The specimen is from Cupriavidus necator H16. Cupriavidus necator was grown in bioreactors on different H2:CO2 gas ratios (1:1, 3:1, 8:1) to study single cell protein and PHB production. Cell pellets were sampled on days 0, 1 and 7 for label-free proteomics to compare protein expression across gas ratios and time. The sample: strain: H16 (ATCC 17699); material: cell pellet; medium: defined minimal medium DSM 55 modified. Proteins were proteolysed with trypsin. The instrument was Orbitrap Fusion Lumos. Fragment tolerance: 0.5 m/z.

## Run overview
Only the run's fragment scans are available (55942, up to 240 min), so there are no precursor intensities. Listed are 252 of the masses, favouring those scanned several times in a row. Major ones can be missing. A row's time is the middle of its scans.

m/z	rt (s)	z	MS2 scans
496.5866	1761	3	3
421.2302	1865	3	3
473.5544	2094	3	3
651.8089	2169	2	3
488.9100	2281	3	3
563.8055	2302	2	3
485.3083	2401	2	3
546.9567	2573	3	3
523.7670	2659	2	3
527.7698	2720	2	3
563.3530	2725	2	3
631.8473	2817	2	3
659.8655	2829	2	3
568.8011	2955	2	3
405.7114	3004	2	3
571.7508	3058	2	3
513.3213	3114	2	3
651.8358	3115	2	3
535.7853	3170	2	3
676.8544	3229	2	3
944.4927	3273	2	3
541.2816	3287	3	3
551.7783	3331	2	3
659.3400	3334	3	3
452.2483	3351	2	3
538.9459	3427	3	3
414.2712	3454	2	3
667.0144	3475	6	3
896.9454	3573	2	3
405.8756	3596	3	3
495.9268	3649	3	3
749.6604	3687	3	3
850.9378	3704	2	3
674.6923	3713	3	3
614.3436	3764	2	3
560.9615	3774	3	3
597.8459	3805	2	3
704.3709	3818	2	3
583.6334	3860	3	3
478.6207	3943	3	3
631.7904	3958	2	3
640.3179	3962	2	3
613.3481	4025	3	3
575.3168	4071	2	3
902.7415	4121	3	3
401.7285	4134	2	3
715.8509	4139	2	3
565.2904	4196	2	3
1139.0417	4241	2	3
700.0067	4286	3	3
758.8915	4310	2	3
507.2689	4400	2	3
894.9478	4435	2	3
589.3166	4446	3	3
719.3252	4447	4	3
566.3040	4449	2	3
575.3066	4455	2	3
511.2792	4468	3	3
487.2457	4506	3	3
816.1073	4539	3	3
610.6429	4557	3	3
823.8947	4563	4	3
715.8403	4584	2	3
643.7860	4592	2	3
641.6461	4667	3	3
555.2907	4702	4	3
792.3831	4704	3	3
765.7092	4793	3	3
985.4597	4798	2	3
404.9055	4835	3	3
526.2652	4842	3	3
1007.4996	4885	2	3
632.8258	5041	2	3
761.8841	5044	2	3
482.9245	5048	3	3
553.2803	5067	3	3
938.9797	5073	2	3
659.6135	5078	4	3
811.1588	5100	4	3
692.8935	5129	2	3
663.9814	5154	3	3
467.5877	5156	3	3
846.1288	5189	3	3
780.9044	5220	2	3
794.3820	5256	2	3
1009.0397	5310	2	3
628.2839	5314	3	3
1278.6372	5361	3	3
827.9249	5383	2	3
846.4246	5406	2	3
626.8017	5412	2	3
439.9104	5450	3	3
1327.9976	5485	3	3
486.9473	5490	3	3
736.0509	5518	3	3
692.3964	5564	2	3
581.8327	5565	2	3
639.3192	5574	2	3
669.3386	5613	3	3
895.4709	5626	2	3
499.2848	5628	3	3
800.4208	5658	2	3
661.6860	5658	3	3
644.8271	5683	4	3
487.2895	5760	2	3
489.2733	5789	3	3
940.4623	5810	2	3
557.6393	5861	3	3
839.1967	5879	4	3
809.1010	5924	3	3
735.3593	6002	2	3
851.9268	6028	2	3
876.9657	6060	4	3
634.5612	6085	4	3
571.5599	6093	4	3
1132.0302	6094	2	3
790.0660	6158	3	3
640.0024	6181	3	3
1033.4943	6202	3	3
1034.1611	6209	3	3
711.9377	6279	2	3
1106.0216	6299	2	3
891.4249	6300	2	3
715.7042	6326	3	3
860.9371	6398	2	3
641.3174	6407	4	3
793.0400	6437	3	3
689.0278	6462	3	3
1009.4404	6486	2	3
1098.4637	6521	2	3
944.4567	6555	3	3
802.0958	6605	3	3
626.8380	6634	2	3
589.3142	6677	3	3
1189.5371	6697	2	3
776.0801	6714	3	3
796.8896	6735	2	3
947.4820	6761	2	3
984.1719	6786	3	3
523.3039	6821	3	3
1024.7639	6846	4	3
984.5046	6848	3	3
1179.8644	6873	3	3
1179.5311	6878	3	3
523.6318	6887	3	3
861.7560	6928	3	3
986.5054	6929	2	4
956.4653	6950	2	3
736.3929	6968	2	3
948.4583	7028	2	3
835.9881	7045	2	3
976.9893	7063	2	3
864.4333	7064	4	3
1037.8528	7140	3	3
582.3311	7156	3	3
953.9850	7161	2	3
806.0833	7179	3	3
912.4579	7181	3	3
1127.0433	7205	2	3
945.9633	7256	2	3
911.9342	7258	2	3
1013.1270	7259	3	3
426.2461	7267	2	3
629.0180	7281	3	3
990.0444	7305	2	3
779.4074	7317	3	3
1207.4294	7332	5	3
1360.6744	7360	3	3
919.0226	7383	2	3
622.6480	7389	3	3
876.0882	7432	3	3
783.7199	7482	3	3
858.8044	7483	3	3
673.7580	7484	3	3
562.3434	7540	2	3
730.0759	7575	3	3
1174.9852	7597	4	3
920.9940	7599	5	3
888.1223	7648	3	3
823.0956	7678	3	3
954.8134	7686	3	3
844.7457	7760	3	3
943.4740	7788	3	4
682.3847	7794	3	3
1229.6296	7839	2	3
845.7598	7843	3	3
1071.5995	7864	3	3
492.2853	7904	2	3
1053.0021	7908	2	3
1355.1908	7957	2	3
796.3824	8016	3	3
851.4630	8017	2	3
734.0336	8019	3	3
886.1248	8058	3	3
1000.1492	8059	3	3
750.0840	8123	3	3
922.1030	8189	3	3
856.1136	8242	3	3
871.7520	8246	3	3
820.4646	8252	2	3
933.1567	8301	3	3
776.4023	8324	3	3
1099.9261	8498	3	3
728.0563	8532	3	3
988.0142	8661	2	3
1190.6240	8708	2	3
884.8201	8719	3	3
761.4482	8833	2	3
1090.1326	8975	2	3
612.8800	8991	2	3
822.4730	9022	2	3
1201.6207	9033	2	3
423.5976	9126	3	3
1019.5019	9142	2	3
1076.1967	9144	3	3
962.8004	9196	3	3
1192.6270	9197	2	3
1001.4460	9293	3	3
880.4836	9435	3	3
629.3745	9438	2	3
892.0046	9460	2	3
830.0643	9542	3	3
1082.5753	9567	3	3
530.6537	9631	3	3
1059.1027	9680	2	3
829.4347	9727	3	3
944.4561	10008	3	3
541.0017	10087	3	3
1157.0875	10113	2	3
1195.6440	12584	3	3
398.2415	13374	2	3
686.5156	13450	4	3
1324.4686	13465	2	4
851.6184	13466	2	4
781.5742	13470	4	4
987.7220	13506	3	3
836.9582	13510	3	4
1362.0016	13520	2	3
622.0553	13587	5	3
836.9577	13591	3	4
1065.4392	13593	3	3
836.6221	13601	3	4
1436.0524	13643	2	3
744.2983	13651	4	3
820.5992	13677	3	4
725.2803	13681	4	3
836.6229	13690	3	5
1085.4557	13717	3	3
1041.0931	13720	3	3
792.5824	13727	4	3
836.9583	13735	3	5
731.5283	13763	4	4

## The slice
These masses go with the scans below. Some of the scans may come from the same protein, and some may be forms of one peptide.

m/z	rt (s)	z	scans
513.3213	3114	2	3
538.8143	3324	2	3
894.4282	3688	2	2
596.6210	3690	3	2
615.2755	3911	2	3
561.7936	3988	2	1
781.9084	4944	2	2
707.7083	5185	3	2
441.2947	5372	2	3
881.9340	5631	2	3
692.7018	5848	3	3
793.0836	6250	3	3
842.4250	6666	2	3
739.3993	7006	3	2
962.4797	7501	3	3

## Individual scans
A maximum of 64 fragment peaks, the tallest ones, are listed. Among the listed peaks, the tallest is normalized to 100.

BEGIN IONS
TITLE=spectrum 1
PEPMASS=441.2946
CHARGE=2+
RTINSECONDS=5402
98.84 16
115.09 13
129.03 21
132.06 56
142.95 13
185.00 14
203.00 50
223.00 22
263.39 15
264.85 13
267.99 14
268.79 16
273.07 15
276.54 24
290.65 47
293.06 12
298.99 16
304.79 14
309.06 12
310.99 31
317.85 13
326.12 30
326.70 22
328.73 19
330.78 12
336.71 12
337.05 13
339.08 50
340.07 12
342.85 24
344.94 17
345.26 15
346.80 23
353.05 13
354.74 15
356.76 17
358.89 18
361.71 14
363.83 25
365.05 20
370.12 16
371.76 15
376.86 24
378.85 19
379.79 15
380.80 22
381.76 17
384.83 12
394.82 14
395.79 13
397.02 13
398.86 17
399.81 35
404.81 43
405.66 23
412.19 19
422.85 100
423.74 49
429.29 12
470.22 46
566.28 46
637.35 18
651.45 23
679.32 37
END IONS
First choice: IGKIPVAAL (0.98)
Protein: Fumarate hydratase class I (fumA, Q0K8Q6)
Fragment ions:
| m/z | ion |
|---|---|
| 132.06 | y1 |
| 203.00 | y2 |
| 470.22 | y5 |
| 384.83 | y8++ |
| 298.99 | b3 |
| 412.19 | b4 |
| 679.32 | b7 |
| 185.00 | y2-H2O |
| 142.95 | a2 |

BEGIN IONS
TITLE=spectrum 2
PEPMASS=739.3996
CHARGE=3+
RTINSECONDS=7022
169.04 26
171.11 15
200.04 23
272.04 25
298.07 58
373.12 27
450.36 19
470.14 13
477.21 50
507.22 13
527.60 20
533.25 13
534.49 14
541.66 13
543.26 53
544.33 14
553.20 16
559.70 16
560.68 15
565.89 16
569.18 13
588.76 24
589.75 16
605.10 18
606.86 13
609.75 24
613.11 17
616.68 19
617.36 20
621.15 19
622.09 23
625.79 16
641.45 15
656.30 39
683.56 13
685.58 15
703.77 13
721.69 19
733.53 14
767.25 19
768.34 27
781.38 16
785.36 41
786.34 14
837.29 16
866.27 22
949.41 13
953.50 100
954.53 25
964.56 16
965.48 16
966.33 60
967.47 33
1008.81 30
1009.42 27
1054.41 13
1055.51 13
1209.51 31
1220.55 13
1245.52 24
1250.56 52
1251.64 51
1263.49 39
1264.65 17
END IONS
First choice: AQSFGPAHGIPVTPAELGLTPR (0.99)
Protein: Response regulator transcription factor (H16_A3043, Q0K7A3)
Fragment ions:
| m/z | ion |
|---|---|
| 272.04 | y2 |
| 373.12 | y3 |
| 543.26 | y5 |
| 656.30 | y6 |
| 785.36 | y7 |
| 953.50 | y9 |
| 477.21 | y9++ |
| 1054.41 | y10 |
| 1250.56 | y12 |
| 625.79 | y12++ |
| 1008.81 | y20++ |
| 200.04 | b2 |
| 966.33 | b10 |
| 1263.49 | b13 |
| 837.29 | b17++ |
| 1245.52 | b13-H2O |
| 733.53 | p-H2O+++ |
| 544.33 | y5 iso1 |
| 786.34 | y7 iso1 |
| 954.53 | y9 iso1 |
| 967.47 | b10 iso1 |
| 1251.64 | y12 iso1 |
| 1264.65 | b13 iso1 |

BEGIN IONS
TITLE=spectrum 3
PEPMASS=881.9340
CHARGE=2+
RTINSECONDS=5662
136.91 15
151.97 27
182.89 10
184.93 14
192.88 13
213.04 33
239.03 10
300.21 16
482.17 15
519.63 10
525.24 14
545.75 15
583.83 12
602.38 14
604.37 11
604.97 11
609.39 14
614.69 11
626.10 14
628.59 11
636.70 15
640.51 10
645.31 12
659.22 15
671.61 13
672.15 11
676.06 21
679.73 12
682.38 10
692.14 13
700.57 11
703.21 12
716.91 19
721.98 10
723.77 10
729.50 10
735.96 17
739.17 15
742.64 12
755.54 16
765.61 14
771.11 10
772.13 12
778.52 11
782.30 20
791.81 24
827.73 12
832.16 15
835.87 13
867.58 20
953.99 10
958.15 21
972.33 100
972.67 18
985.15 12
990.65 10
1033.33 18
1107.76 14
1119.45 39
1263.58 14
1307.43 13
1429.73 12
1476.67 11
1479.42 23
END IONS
First choice: VLAGDTSFPTDEALNGR (0.90)
Protein: Response regulator transcription factor (H16_A3043, Q0K7A3)
Fragment ions:
| m/z | ion |
|---|---|
| 659.22 | y6 |
| 972.33 | y9 |
| 1119.45 | y10 |
| 1307.43 | y12 |
| 1479.42 | y14 |
| 213.04 | b2 |

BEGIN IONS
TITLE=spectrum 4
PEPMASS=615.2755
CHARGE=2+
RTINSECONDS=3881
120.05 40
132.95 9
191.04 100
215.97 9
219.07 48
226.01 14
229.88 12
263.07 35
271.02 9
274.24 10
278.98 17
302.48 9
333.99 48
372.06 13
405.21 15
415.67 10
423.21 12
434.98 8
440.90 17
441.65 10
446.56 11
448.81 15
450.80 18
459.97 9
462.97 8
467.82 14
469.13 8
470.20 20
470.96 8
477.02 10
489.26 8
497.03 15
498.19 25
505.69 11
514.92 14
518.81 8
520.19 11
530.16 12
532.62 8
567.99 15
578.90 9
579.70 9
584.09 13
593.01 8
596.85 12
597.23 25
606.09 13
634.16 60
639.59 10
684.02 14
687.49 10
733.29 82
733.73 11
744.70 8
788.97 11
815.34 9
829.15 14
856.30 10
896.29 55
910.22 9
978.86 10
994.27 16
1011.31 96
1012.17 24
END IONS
First choice: AFDYVNDTER (0.99)
Protein: BON domain-containing protein (H16_A3577, Q0K5T6)
Fragment ions:
| m/z | ion |
|---|---|
| 405.21 | y3 |
| 520.19 | y4 |
| 634.16 | y5 |
| 733.29 | y6 |
| 896.29 | y7 |
| 448.81 | y7++ |
| 1011.31 | y8 |
| 579.70 | y9++ |
| 219.07 | b2 |
| 333.99 | b3 |
| 497.03 | b4 |
| 994.27 | y8-NH3 |
| 191.04 | a2 |
| 469.13 | a4 |
| 606.09 | p-H2O++ |
| 120.05 | imm(F) |
| 1012.17 | y8 iso1 |

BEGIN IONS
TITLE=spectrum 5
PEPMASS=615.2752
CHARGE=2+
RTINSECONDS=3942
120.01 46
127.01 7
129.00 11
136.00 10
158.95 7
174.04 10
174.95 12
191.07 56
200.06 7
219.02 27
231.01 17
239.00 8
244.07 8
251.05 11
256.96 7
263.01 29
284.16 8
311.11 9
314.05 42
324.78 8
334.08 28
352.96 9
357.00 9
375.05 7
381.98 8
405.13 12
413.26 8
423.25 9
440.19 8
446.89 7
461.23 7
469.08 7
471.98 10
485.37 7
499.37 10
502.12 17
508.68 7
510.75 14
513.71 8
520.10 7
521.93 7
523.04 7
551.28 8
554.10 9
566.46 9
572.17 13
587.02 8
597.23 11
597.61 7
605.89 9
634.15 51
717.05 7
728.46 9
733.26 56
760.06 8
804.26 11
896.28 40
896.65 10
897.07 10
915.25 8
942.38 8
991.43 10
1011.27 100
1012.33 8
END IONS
Same precursor as scan 4. Recurring here: scan 4's b2, b3, y3, y4, y5, y6, y7 and y8.
First choice: AFDYVNDTER (0.99)
Protein: BON domain-containing protein (H16_A3577, Q0K5T6)
Fragment ions:
| m/z | ion |
|---|---|
| 174.95 | y1 |
| 405.13 | y3 |
| 520.10 | y4 |
| 634.15 | y5 |
| 733.26 | y6 |
| 896.28 | y7 |
| 1011.27 | y8 |
| 219.02 | b2 |
| 334.08 | b3 |
| 502.12 | y4-H2O |
| 191.07 | a2 |
| 469.08 | a4 |
| 120.01 | imm(F) |
| 136.00 | imm(Y) |
| 1012.33 | y8 iso1 |

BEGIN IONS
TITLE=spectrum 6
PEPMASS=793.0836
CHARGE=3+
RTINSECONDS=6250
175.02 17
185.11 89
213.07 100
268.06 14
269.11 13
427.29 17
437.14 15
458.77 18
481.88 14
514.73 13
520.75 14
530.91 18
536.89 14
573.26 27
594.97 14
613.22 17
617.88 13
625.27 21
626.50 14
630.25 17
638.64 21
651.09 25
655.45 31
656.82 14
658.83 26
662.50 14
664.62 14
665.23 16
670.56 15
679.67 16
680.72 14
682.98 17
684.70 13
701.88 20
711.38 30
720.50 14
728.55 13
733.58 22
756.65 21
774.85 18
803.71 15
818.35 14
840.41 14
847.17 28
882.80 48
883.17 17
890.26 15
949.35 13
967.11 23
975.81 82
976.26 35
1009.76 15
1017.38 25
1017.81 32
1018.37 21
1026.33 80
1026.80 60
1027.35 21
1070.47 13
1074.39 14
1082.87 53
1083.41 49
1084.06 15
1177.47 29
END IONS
First choice: VLLTGEASNDTVKQQVEQYVR (0.99)
Protein: BON domain-containing protein (H16_A3577, Q0K5T6)
Fragment ions:
| m/z | ion |
|---|---|
| 175.02 | y1 |
| 437.14 | y3 |
| 1177.47 | y9 |
| 882.80 | y15++ |
| 975.81 | y17++ |
| 651.09 | y17+++ |
| 1026.33 | y18++ |
| 1082.87 | y19++ |
| 213.07 | b2 |
| 427.29 | b4 |
| 613.22 | b6 |
| 665.23 | b13++ |
| 185.11 | a2 |

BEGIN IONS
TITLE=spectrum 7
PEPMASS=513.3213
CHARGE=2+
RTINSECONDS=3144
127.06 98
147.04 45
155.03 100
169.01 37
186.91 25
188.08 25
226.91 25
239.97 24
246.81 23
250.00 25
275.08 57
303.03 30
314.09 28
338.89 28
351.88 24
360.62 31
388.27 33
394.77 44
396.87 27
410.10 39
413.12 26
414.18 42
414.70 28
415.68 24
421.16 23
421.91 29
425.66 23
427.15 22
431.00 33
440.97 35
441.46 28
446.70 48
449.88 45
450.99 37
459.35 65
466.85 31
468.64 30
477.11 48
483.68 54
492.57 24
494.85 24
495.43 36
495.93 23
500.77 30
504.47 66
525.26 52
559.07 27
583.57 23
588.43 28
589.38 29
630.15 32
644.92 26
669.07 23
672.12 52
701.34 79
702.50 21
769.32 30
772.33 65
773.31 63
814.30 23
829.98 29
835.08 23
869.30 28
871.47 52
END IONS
First choice: GPVAIEAIKK (0.99)
Protein: Fumarate hydratase class I (fumA, Q0K8Q6)
Fragment ions:
| m/z | ion |
|---|---|
| 147.04 | y1 |
| 275.08 | y2 |
| 388.27 | y3 |
| 459.35 | y4 |
| 588.43 | y5 |
| 701.34 | y6 |
| 772.33 | y7 |
| 871.47 | y8 |
| 155.03 | b2 |
| 127.06 | a2 |
| 504.47 | p-H2O++ |
| 702.50 | y6 iso1 |

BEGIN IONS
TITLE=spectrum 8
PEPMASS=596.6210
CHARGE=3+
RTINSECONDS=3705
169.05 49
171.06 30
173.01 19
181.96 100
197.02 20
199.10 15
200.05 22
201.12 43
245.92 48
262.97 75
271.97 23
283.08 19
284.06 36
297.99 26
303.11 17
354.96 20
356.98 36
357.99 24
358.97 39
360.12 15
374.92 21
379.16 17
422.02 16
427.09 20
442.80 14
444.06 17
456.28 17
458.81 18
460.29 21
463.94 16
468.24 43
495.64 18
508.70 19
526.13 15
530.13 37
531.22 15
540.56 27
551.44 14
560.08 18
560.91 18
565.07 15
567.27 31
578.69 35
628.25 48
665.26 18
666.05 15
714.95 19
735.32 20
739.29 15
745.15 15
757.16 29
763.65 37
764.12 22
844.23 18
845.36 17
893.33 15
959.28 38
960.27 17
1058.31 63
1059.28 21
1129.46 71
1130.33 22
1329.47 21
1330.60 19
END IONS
First choice: DM[Oxidation]PVTVAVDSEGTSVHK (0.99)
Protein: Fumarate hydratase class I (fumA, Q0K8Q6)
Fragment ions:
| m/z | ion |
|---|---|
| 284.06 | y2 |
| 628.25 | y6 |
| 757.16 | y7 |
| 379.16 | y7++ |
| 844.23 | y8 |
| 959.28 | y9 |
| 1058.31 | y10 |
| 530.13 | y10++ |
| 1129.46 | y11 |
| 565.07 | y11++ |
| 1329.47 | y13 |
| 665.26 | y13++ |
| 444.06 | y13+++ |
| 714.95 | y14++ |
| 763.65 | y15++ |
| 262.97 | b2 |
| 560.08 | b5 |
| 739.29 | y7-H2O |
| 960.27 | y9 iso1 |
| 1059.28 | y10 iso1 |
| 1130.33 | y11 iso1 |
| 1330.60 | y13 iso1 |

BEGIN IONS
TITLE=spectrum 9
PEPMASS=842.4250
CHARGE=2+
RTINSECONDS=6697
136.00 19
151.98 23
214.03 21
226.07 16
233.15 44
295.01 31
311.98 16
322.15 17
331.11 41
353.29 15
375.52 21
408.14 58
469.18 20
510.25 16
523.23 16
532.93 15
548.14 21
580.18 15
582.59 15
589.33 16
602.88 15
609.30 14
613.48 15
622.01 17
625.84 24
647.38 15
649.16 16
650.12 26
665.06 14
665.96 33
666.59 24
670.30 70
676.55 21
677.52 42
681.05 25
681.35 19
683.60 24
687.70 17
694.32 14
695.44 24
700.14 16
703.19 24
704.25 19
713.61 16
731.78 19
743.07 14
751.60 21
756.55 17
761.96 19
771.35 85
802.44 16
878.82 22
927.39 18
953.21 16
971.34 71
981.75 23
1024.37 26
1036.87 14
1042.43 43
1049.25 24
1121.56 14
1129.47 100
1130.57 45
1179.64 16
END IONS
First choice: FIFM[Oxidation]SAEATPEIVGR (0.99)
Protein: Response regulator transcription factor (H16_A3043, Q0K7A3)
Fragment ions:
| m/z | ion |
|---|---|
| 331.11 | y3 |
| 670.30 | y6 |
| 771.35 | y7 |
| 971.34 | y9 |
| 1042.43 | y10 |
| 1129.47 | y11 |
| 408.14 | b3 |
| 214.03 | y2-H2O |
| 233.15 | a2 |
| 1130.57 | y11 iso1 |

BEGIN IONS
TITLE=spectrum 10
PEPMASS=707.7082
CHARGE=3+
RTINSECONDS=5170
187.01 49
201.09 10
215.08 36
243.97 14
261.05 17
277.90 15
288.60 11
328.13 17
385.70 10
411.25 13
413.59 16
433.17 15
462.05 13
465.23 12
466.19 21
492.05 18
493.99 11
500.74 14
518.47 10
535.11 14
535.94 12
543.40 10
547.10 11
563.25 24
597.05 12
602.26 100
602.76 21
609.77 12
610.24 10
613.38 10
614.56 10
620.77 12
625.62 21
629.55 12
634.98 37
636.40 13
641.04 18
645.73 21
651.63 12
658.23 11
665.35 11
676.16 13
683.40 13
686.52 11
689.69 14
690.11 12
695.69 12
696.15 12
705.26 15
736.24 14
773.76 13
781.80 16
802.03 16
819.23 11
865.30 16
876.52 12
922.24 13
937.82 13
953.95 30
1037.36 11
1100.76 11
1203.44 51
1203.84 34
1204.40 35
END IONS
First choice: TLLM[Oxidation]TADGVPSNSIKVTTEK (0.90)
Protein: BON domain-containing protein (H16_A3577, Q0K5T6)
Fragment ions:
| m/z | ion |
|---|---|
| 705.26 | y6 |
| 1203.44 | y11 |
| 602.26 | y11++ |
| 773.76 | y15++ |
| 953.95 | y18++ |
| 215.08 | b2 |
| 328.13 | b3 |
| 819.23 | b8 |
| 187.01 | a2 |

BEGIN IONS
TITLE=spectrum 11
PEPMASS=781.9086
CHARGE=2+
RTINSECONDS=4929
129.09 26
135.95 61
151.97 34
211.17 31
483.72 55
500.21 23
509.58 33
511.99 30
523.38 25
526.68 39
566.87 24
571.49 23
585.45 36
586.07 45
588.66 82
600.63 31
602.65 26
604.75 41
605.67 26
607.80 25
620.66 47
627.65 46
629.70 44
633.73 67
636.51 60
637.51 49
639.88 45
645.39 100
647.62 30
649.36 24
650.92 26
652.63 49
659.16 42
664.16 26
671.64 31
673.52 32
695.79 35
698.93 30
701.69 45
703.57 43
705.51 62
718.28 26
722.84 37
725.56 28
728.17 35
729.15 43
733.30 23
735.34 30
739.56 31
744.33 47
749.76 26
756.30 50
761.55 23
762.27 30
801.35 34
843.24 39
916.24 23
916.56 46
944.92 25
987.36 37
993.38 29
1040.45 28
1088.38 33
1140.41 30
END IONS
First choice: TLLM[Oxidation]TADGVPSNSIK (0.90)
Protein: BON domain-containing protein (H16_A3577, Q0K5T6)
Fragment ions:
| m/z | ion |
|---|---|
| 645.39 | y6 |
| 744.33 | y7 |
| 801.35 | y8 |
| 916.56 | y9 |
| 987.36 | y10 |
| 1088.38 | y11 |
| 647.62 | b6 |
| 762.27 | b7 |
| 129.09 | y1-H2O |

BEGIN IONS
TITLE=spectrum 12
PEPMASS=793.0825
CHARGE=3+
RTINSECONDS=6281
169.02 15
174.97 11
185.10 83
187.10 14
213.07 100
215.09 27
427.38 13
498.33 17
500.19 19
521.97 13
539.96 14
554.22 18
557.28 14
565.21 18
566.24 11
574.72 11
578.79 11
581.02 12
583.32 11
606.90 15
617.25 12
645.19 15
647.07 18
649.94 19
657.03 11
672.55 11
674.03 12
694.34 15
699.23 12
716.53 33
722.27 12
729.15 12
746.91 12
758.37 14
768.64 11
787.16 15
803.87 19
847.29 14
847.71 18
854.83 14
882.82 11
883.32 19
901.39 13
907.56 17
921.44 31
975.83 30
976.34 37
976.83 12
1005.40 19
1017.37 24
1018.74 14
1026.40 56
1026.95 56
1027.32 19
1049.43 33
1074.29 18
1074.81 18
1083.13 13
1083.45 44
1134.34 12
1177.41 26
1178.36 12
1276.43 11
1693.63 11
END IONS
Same precursor as scan 6. The peaks in common include that scan's b2, y1, y9 and y18++.
First choice: VLLTGEASNDTVKQQVEQYVR (0.99)
Protein: BON domain-containing protein (H16_A3577, Q0K5T6)
Fragment ions:
| m/z | ion |
|---|---|
| 174.97 | y1 |
| 565.21 | y4 |
| 694.34 | y5 |
| 921.44 | y7 |
| 1049.43 | y8 |
| 1177.41 | y9 |
| 746.91 | y12++ |
| 498.33 | y12+++ |
| 803.87 | y13++ |
| 1693.63 | y14 |
| 847.71 | y14++ |
| 883.32 | y15++ |
| 976.34 | y17++ |
| 1026.40 | y18++ |
| 1083.45 | y19++ |
| 213.07 | b2 |
| 729.15 | b14++ |
| 1017.37 | y18-H2O++ |
| 185.10 | a2 |
| 787.16 | p-H2O+++ |
| 1178.36 | y9 iso1 |

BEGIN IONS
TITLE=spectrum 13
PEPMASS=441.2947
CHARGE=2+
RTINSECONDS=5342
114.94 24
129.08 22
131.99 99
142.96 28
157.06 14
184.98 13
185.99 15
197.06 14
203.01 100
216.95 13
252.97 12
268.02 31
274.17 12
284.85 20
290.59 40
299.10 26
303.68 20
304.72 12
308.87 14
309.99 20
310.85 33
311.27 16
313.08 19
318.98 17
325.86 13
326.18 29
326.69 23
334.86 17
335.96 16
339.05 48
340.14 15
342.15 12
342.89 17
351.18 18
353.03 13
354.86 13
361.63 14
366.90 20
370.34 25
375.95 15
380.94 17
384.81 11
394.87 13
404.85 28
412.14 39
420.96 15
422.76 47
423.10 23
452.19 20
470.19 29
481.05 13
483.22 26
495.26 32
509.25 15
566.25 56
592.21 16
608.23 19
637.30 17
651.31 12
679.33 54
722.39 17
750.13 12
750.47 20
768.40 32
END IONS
The same precursor as scan 1. The peaks in common include that scan's b3, b4, b7, y1, y2, y5 and y8++.
First choice: IGKIPVAAL (0.99)
Protein: Fumarate hydratase class I (fumA, Q0K8Q6)
Fragment ions:
| m/z | ion |
|---|---|
| 131.99 | y1 |
| 203.01 | y2 |
| 274.17 | y3 |
| 470.19 | y5 |
| 768.40 | y8 |
| 384.81 | y8++ |
| 299.10 | b3 |
| 412.14 | b4 |
| 509.25 | b5 |
| 608.23 | b6 |
| 679.33 | b7 |
| 750.47 | b8 |
| 184.98 | y2-H2O |
| 142.96 | a2 |

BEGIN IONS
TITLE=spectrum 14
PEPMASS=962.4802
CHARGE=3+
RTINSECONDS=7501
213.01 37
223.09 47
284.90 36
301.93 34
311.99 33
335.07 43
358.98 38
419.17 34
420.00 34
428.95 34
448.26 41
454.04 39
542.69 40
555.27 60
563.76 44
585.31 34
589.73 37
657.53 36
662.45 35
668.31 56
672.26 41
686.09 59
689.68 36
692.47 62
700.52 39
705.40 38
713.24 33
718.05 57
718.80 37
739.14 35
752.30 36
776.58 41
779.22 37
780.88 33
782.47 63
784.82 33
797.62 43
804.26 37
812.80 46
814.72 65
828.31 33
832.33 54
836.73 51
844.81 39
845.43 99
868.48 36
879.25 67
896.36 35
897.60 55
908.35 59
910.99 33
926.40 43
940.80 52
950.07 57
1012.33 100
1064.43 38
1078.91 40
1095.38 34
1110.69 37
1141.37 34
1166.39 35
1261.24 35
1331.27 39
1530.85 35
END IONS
First choice: VVINELEVVNSPGFM[Oxidation]TQSQDAYLTSK (0.90)
Protein: BON domain-containing protein (H16_A3577, Q0K5T6)
Fragment ions:
| m/z | ion |
|---|---|
| 335.07 | y3 |
| 448.26 | y4 |
| 1012.33 | y9 |
| 845.43 | y15++ |
| 1166.39 | y21++ |
| 555.27 | b5 |
| 668.31 | b6 |
| 896.36 | b8 |

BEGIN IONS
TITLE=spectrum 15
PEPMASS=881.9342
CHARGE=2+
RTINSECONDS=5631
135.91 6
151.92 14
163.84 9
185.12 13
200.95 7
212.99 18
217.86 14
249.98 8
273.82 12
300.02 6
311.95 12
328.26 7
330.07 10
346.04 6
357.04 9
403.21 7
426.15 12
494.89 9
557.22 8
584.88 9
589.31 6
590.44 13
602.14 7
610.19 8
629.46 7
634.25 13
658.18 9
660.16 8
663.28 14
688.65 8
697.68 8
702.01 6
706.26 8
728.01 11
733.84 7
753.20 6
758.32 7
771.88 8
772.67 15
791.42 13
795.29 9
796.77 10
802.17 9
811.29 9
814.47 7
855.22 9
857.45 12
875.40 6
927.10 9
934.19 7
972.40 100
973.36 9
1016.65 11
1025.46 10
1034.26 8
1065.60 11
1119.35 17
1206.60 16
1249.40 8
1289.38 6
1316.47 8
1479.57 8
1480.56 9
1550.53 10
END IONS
The same precursor as scan 3. The peaks in common include that scan's b2, y9, y10 and y14.
First choice: VLAGDTSFPTDEALNGR (0.90)
Protein: Response regulator transcription factor (H16_A3043, Q0K7A3)
Fragment ions:
| m/z | ion |
|---|---|
| 346.04 | y3 |
| 875.40 | y8 |
| 972.40 | y9 |
| 1119.35 | y10 |
| 1206.60 | y11 |
| 1479.57 | y14 |
| 1550.53 | y15 |
| 212.99 | b2 |
| 557.22 | b6 |
| 791.42 | b8 |
| 328.26 | y3-H2O |
| 1289.38 | y12-H2O |
| 185.12 | a2 |
| 973.36 | y9 iso1 |

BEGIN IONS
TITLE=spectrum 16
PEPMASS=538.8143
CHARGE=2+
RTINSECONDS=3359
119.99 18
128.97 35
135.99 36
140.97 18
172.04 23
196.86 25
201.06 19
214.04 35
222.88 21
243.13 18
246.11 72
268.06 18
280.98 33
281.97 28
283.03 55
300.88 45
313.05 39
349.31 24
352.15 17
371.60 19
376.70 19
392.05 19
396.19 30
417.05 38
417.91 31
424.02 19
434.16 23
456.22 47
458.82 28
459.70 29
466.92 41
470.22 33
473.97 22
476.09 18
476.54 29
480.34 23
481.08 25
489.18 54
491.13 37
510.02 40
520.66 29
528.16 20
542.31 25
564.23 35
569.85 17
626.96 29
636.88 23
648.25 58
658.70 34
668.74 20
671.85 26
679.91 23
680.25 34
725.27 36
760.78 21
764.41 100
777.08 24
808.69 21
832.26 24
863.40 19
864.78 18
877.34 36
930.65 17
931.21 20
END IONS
First choice: VNVTVFNRK (0.98)
Protein: BON domain-containing protein (H16_A3577, Q0K5T6)
Fragment ions:
| m/z | ion |
|---|---|
| 417.05 | y3 |
| 564.23 | y4 |
| 764.41 | y6 |
| 863.40 | y7 |
| 489.18 | y8++ |
| 214.04 | b2 |
| 313.05 | b3 |
| 128.97 | y1-H2O |
| 396.19 | b4-H2O |
| 119.99 | imm(F) |

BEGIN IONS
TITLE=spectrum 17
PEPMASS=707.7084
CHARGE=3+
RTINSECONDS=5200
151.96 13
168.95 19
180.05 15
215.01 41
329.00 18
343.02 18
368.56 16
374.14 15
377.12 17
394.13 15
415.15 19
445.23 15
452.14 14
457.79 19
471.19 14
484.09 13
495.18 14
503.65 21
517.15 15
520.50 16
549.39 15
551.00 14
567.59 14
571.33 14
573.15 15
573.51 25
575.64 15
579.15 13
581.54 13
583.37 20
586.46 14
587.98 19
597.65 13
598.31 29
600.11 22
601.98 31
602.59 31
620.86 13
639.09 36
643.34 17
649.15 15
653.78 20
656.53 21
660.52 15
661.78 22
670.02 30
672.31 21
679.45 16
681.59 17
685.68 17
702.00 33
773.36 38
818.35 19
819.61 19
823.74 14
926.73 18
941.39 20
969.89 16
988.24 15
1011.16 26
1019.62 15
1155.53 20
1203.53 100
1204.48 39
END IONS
The same precursor as scan 10. Recurring here: that scan's b2, y11, y11++ and y15++.
First choice: TLLM[Oxidation]TADGVPSNSIKVTTEK (0.90)
Protein: BON domain-containing protein (H16_A3577, Q0K5T6)
Fragment ions:
| m/z | ion |
|---|---|
| 377.12 | y3 |
| 818.35 | y7 |
| 1019.62 | y9 |
| 1203.53 | y11 |
| 601.98 | y11++ |
| 773.36 | y15++ |
| 823.74 | y16++ |
| 215.01 | b2 |
| 988.24 | b19++ |
| 702.00 | p-H2O+++ |
| 1204.48 | y11 iso1 |

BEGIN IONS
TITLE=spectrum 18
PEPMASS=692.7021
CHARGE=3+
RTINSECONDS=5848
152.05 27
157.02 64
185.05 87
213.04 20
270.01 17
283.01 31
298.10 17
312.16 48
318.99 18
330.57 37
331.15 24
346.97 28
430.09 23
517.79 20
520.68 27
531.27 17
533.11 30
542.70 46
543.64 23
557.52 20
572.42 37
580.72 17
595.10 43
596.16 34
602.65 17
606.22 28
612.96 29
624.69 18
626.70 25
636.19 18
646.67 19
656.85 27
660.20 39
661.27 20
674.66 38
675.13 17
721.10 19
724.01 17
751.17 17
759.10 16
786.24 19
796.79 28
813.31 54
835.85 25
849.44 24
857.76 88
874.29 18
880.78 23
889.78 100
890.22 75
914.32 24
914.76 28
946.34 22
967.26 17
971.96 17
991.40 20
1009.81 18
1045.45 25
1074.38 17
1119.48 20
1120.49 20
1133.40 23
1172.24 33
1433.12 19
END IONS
First choice: AIIPANINHTELEPM[Oxidation]AIGR (0.90)
Protein: Phosphomethylpyrimidine synthase (thiC, Q0KF34)
Fragment ions:
| m/z | ion |
|---|---|
| 660.20 | y6 |
| 330.57 | y6++ |
| 889.78 | y16++ |
| 946.34 | y17++ |
| 185.05 | b2 |
| 298.10 | b3 |
| 1045.45 | b10 |
| 157.02 | a2 or y1-H2O |
| 661.27 | y6 iso1 |

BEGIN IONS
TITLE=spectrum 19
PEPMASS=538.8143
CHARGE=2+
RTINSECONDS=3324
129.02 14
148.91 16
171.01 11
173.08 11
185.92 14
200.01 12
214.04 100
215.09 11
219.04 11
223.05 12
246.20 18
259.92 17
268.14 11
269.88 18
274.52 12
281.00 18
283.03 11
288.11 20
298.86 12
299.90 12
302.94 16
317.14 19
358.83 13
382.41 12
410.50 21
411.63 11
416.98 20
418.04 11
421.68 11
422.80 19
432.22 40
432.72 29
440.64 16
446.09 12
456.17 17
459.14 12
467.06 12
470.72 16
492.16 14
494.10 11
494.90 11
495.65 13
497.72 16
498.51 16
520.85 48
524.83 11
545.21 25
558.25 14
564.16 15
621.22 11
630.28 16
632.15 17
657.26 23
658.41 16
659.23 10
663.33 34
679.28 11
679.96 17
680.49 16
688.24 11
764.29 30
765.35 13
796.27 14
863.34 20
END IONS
The same precursor as scan 16. The peaks in common include scan 16's b2, y4, y6 and y7.
First choice: VNVTVFNRK (0.99)
Protein: BON domain-containing protein (H16_A3577, Q0K5T6)
Fragment ions:
| m/z | ion |
|---|---|
| 564.16 | y4 |
| 663.33 | y5 |
| 764.29 | y6 |
| 863.34 | y7 |
| 432.22 | y7++ |
| 214.04 | b2 |
| 129.02 | y1-H2O |
| 185.92 | a2 |
| 765.35 | y6 iso1 |

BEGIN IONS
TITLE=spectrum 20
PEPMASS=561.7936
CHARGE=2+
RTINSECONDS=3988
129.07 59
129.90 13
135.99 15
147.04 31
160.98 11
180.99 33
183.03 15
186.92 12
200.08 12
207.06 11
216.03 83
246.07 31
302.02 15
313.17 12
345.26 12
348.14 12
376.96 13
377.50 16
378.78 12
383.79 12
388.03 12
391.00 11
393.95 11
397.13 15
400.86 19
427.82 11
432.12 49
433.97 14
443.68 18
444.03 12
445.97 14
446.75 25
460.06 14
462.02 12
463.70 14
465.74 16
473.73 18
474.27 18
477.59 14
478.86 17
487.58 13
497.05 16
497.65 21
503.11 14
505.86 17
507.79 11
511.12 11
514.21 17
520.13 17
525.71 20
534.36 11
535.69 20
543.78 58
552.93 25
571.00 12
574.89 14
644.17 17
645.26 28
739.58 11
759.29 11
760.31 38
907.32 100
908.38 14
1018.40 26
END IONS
First choice: SQFDNVSVVK (0.99)
Protein: Pyrimidine/purine nucleoside phosphorylase (ppnP, Q0K784)
Fragment ions:
| m/z | ion |
|---|---|
| 147.04 | y1 |
| 246.07 | y2 |
| 345.26 | y3 |
| 432.12 | y4 |
| 645.26 | y6 |
| 760.31 | y7 |
| 907.32 | y8 |
| 216.03 | b2 |
| 129.07 | y1-H2O |
| 514.21 | y5-NH3 |
| 1018.40 | y9-NH3 |
| 460.06 | b4-H2O |
| 552.93 | p-H2O++ |
| 908.38 | y8 iso1 |

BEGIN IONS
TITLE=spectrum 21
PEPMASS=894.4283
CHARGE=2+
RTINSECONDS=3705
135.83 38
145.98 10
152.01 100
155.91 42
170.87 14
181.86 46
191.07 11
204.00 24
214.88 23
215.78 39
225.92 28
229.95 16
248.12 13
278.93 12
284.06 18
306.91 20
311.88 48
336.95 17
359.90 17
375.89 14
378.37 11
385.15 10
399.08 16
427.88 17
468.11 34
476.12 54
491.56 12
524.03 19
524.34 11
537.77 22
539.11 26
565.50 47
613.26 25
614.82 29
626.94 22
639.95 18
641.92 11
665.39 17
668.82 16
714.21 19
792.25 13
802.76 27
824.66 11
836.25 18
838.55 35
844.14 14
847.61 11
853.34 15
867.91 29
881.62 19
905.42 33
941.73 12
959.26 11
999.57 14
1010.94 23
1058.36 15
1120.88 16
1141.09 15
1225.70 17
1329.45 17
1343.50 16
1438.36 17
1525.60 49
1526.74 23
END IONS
Same neutral mass as scan 8, in a different charge state and at about the same time. Shared peaks include scan 8's y2, y9, y10, y11++, y13 and y13++.
First choice: DM[Oxidation]PVTVAVDSEGTSVHK (0.90)
Protein: Fumarate hydratase class I (fumA, Q0K8Q6)
Fragment ions:
| m/z | ion |
|---|---|
| 284.06 | y2 |
| 959.26 | y9 |
| 1058.36 | y10 |
| 565.50 | y11++ |
| 614.82 | y12++ |
| 1329.45 | y13 |
| 665.39 | y13++ |
| 1525.60 | y15 |
| 359.90 | b3 |
| 1526.74 | y15 iso1 |

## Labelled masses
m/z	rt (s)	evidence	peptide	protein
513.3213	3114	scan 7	GPVAIEAIKK	fumA
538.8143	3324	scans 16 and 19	VNVTVFNRK	BON domain-containing protein (Q0K5T6)
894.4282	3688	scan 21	DM[Oxidation]PVTVAVDSEGTSVHK	fumA
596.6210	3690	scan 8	DM[Oxidation]PVTVAVDSEGTSVHK	fumA
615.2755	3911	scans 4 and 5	AFDYVNDTER	BON domain-containing protein (Q0K5T6)
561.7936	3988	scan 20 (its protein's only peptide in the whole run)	SQFDNVSVVK	ppnP (rests on one peptide)
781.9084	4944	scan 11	TLLM[Oxidation]TADGVPSNSIK	BON domain-containing protein (Q0K5T6)
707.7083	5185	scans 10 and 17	TLLM[Oxidation]TADGVPSNSIKVTTEK	BON domain-containing protein (Q0K5T6)
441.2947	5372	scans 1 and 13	IGKIPVAAL	fumA
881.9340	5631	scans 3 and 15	VLAGDTSFPTDEALNGR	Response regulator transcription factor (Q0K7A3)
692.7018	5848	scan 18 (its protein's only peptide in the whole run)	AIIPANINHTELEPM[Oxidation]AIGR	thiC (rests on one peptide)
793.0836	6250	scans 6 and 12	VLLTGEASNDTVKQQVEQYVR	BON domain-containing protein (Q0K5T6)
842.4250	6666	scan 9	FIFM[Oxidation]SAEATPEIVGR	Response regulator transcription factor (Q0K7A3)
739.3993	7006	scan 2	AQSFGPAHGIPVTPAELGLTPR	Response regulator transcription factor (Q0K7A3)
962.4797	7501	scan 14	VVINELEVVNSPGFM[Oxidation]TQSQDAYLTSK	BON domain-containing protein (Q0K5T6)

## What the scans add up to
- Scans 1, 7, 8, 13 and 21: 3 peptides of Fumarate hydratase class I (fumA, Q0K8Q6). These scans cover residues 421-430, 473-489 and 499-507 of its 507 residues.
- Scans 2, 3, 9 and 15: 3 peptides of Response regulator transcription factor (H16_A3043, Q0K7A3). These scans cover residues 83-97 and 123-161 of its 219 residues.
- Scans 4, 5, 6, 10, 11, 12, 14, 16, 17 and 19: 6 peptides of BON domain-containing protein (H16_A3577, Q0K5T6). These scans cover residues 93-122, 129-154, 157-176 and 209-218 of its 286 residues.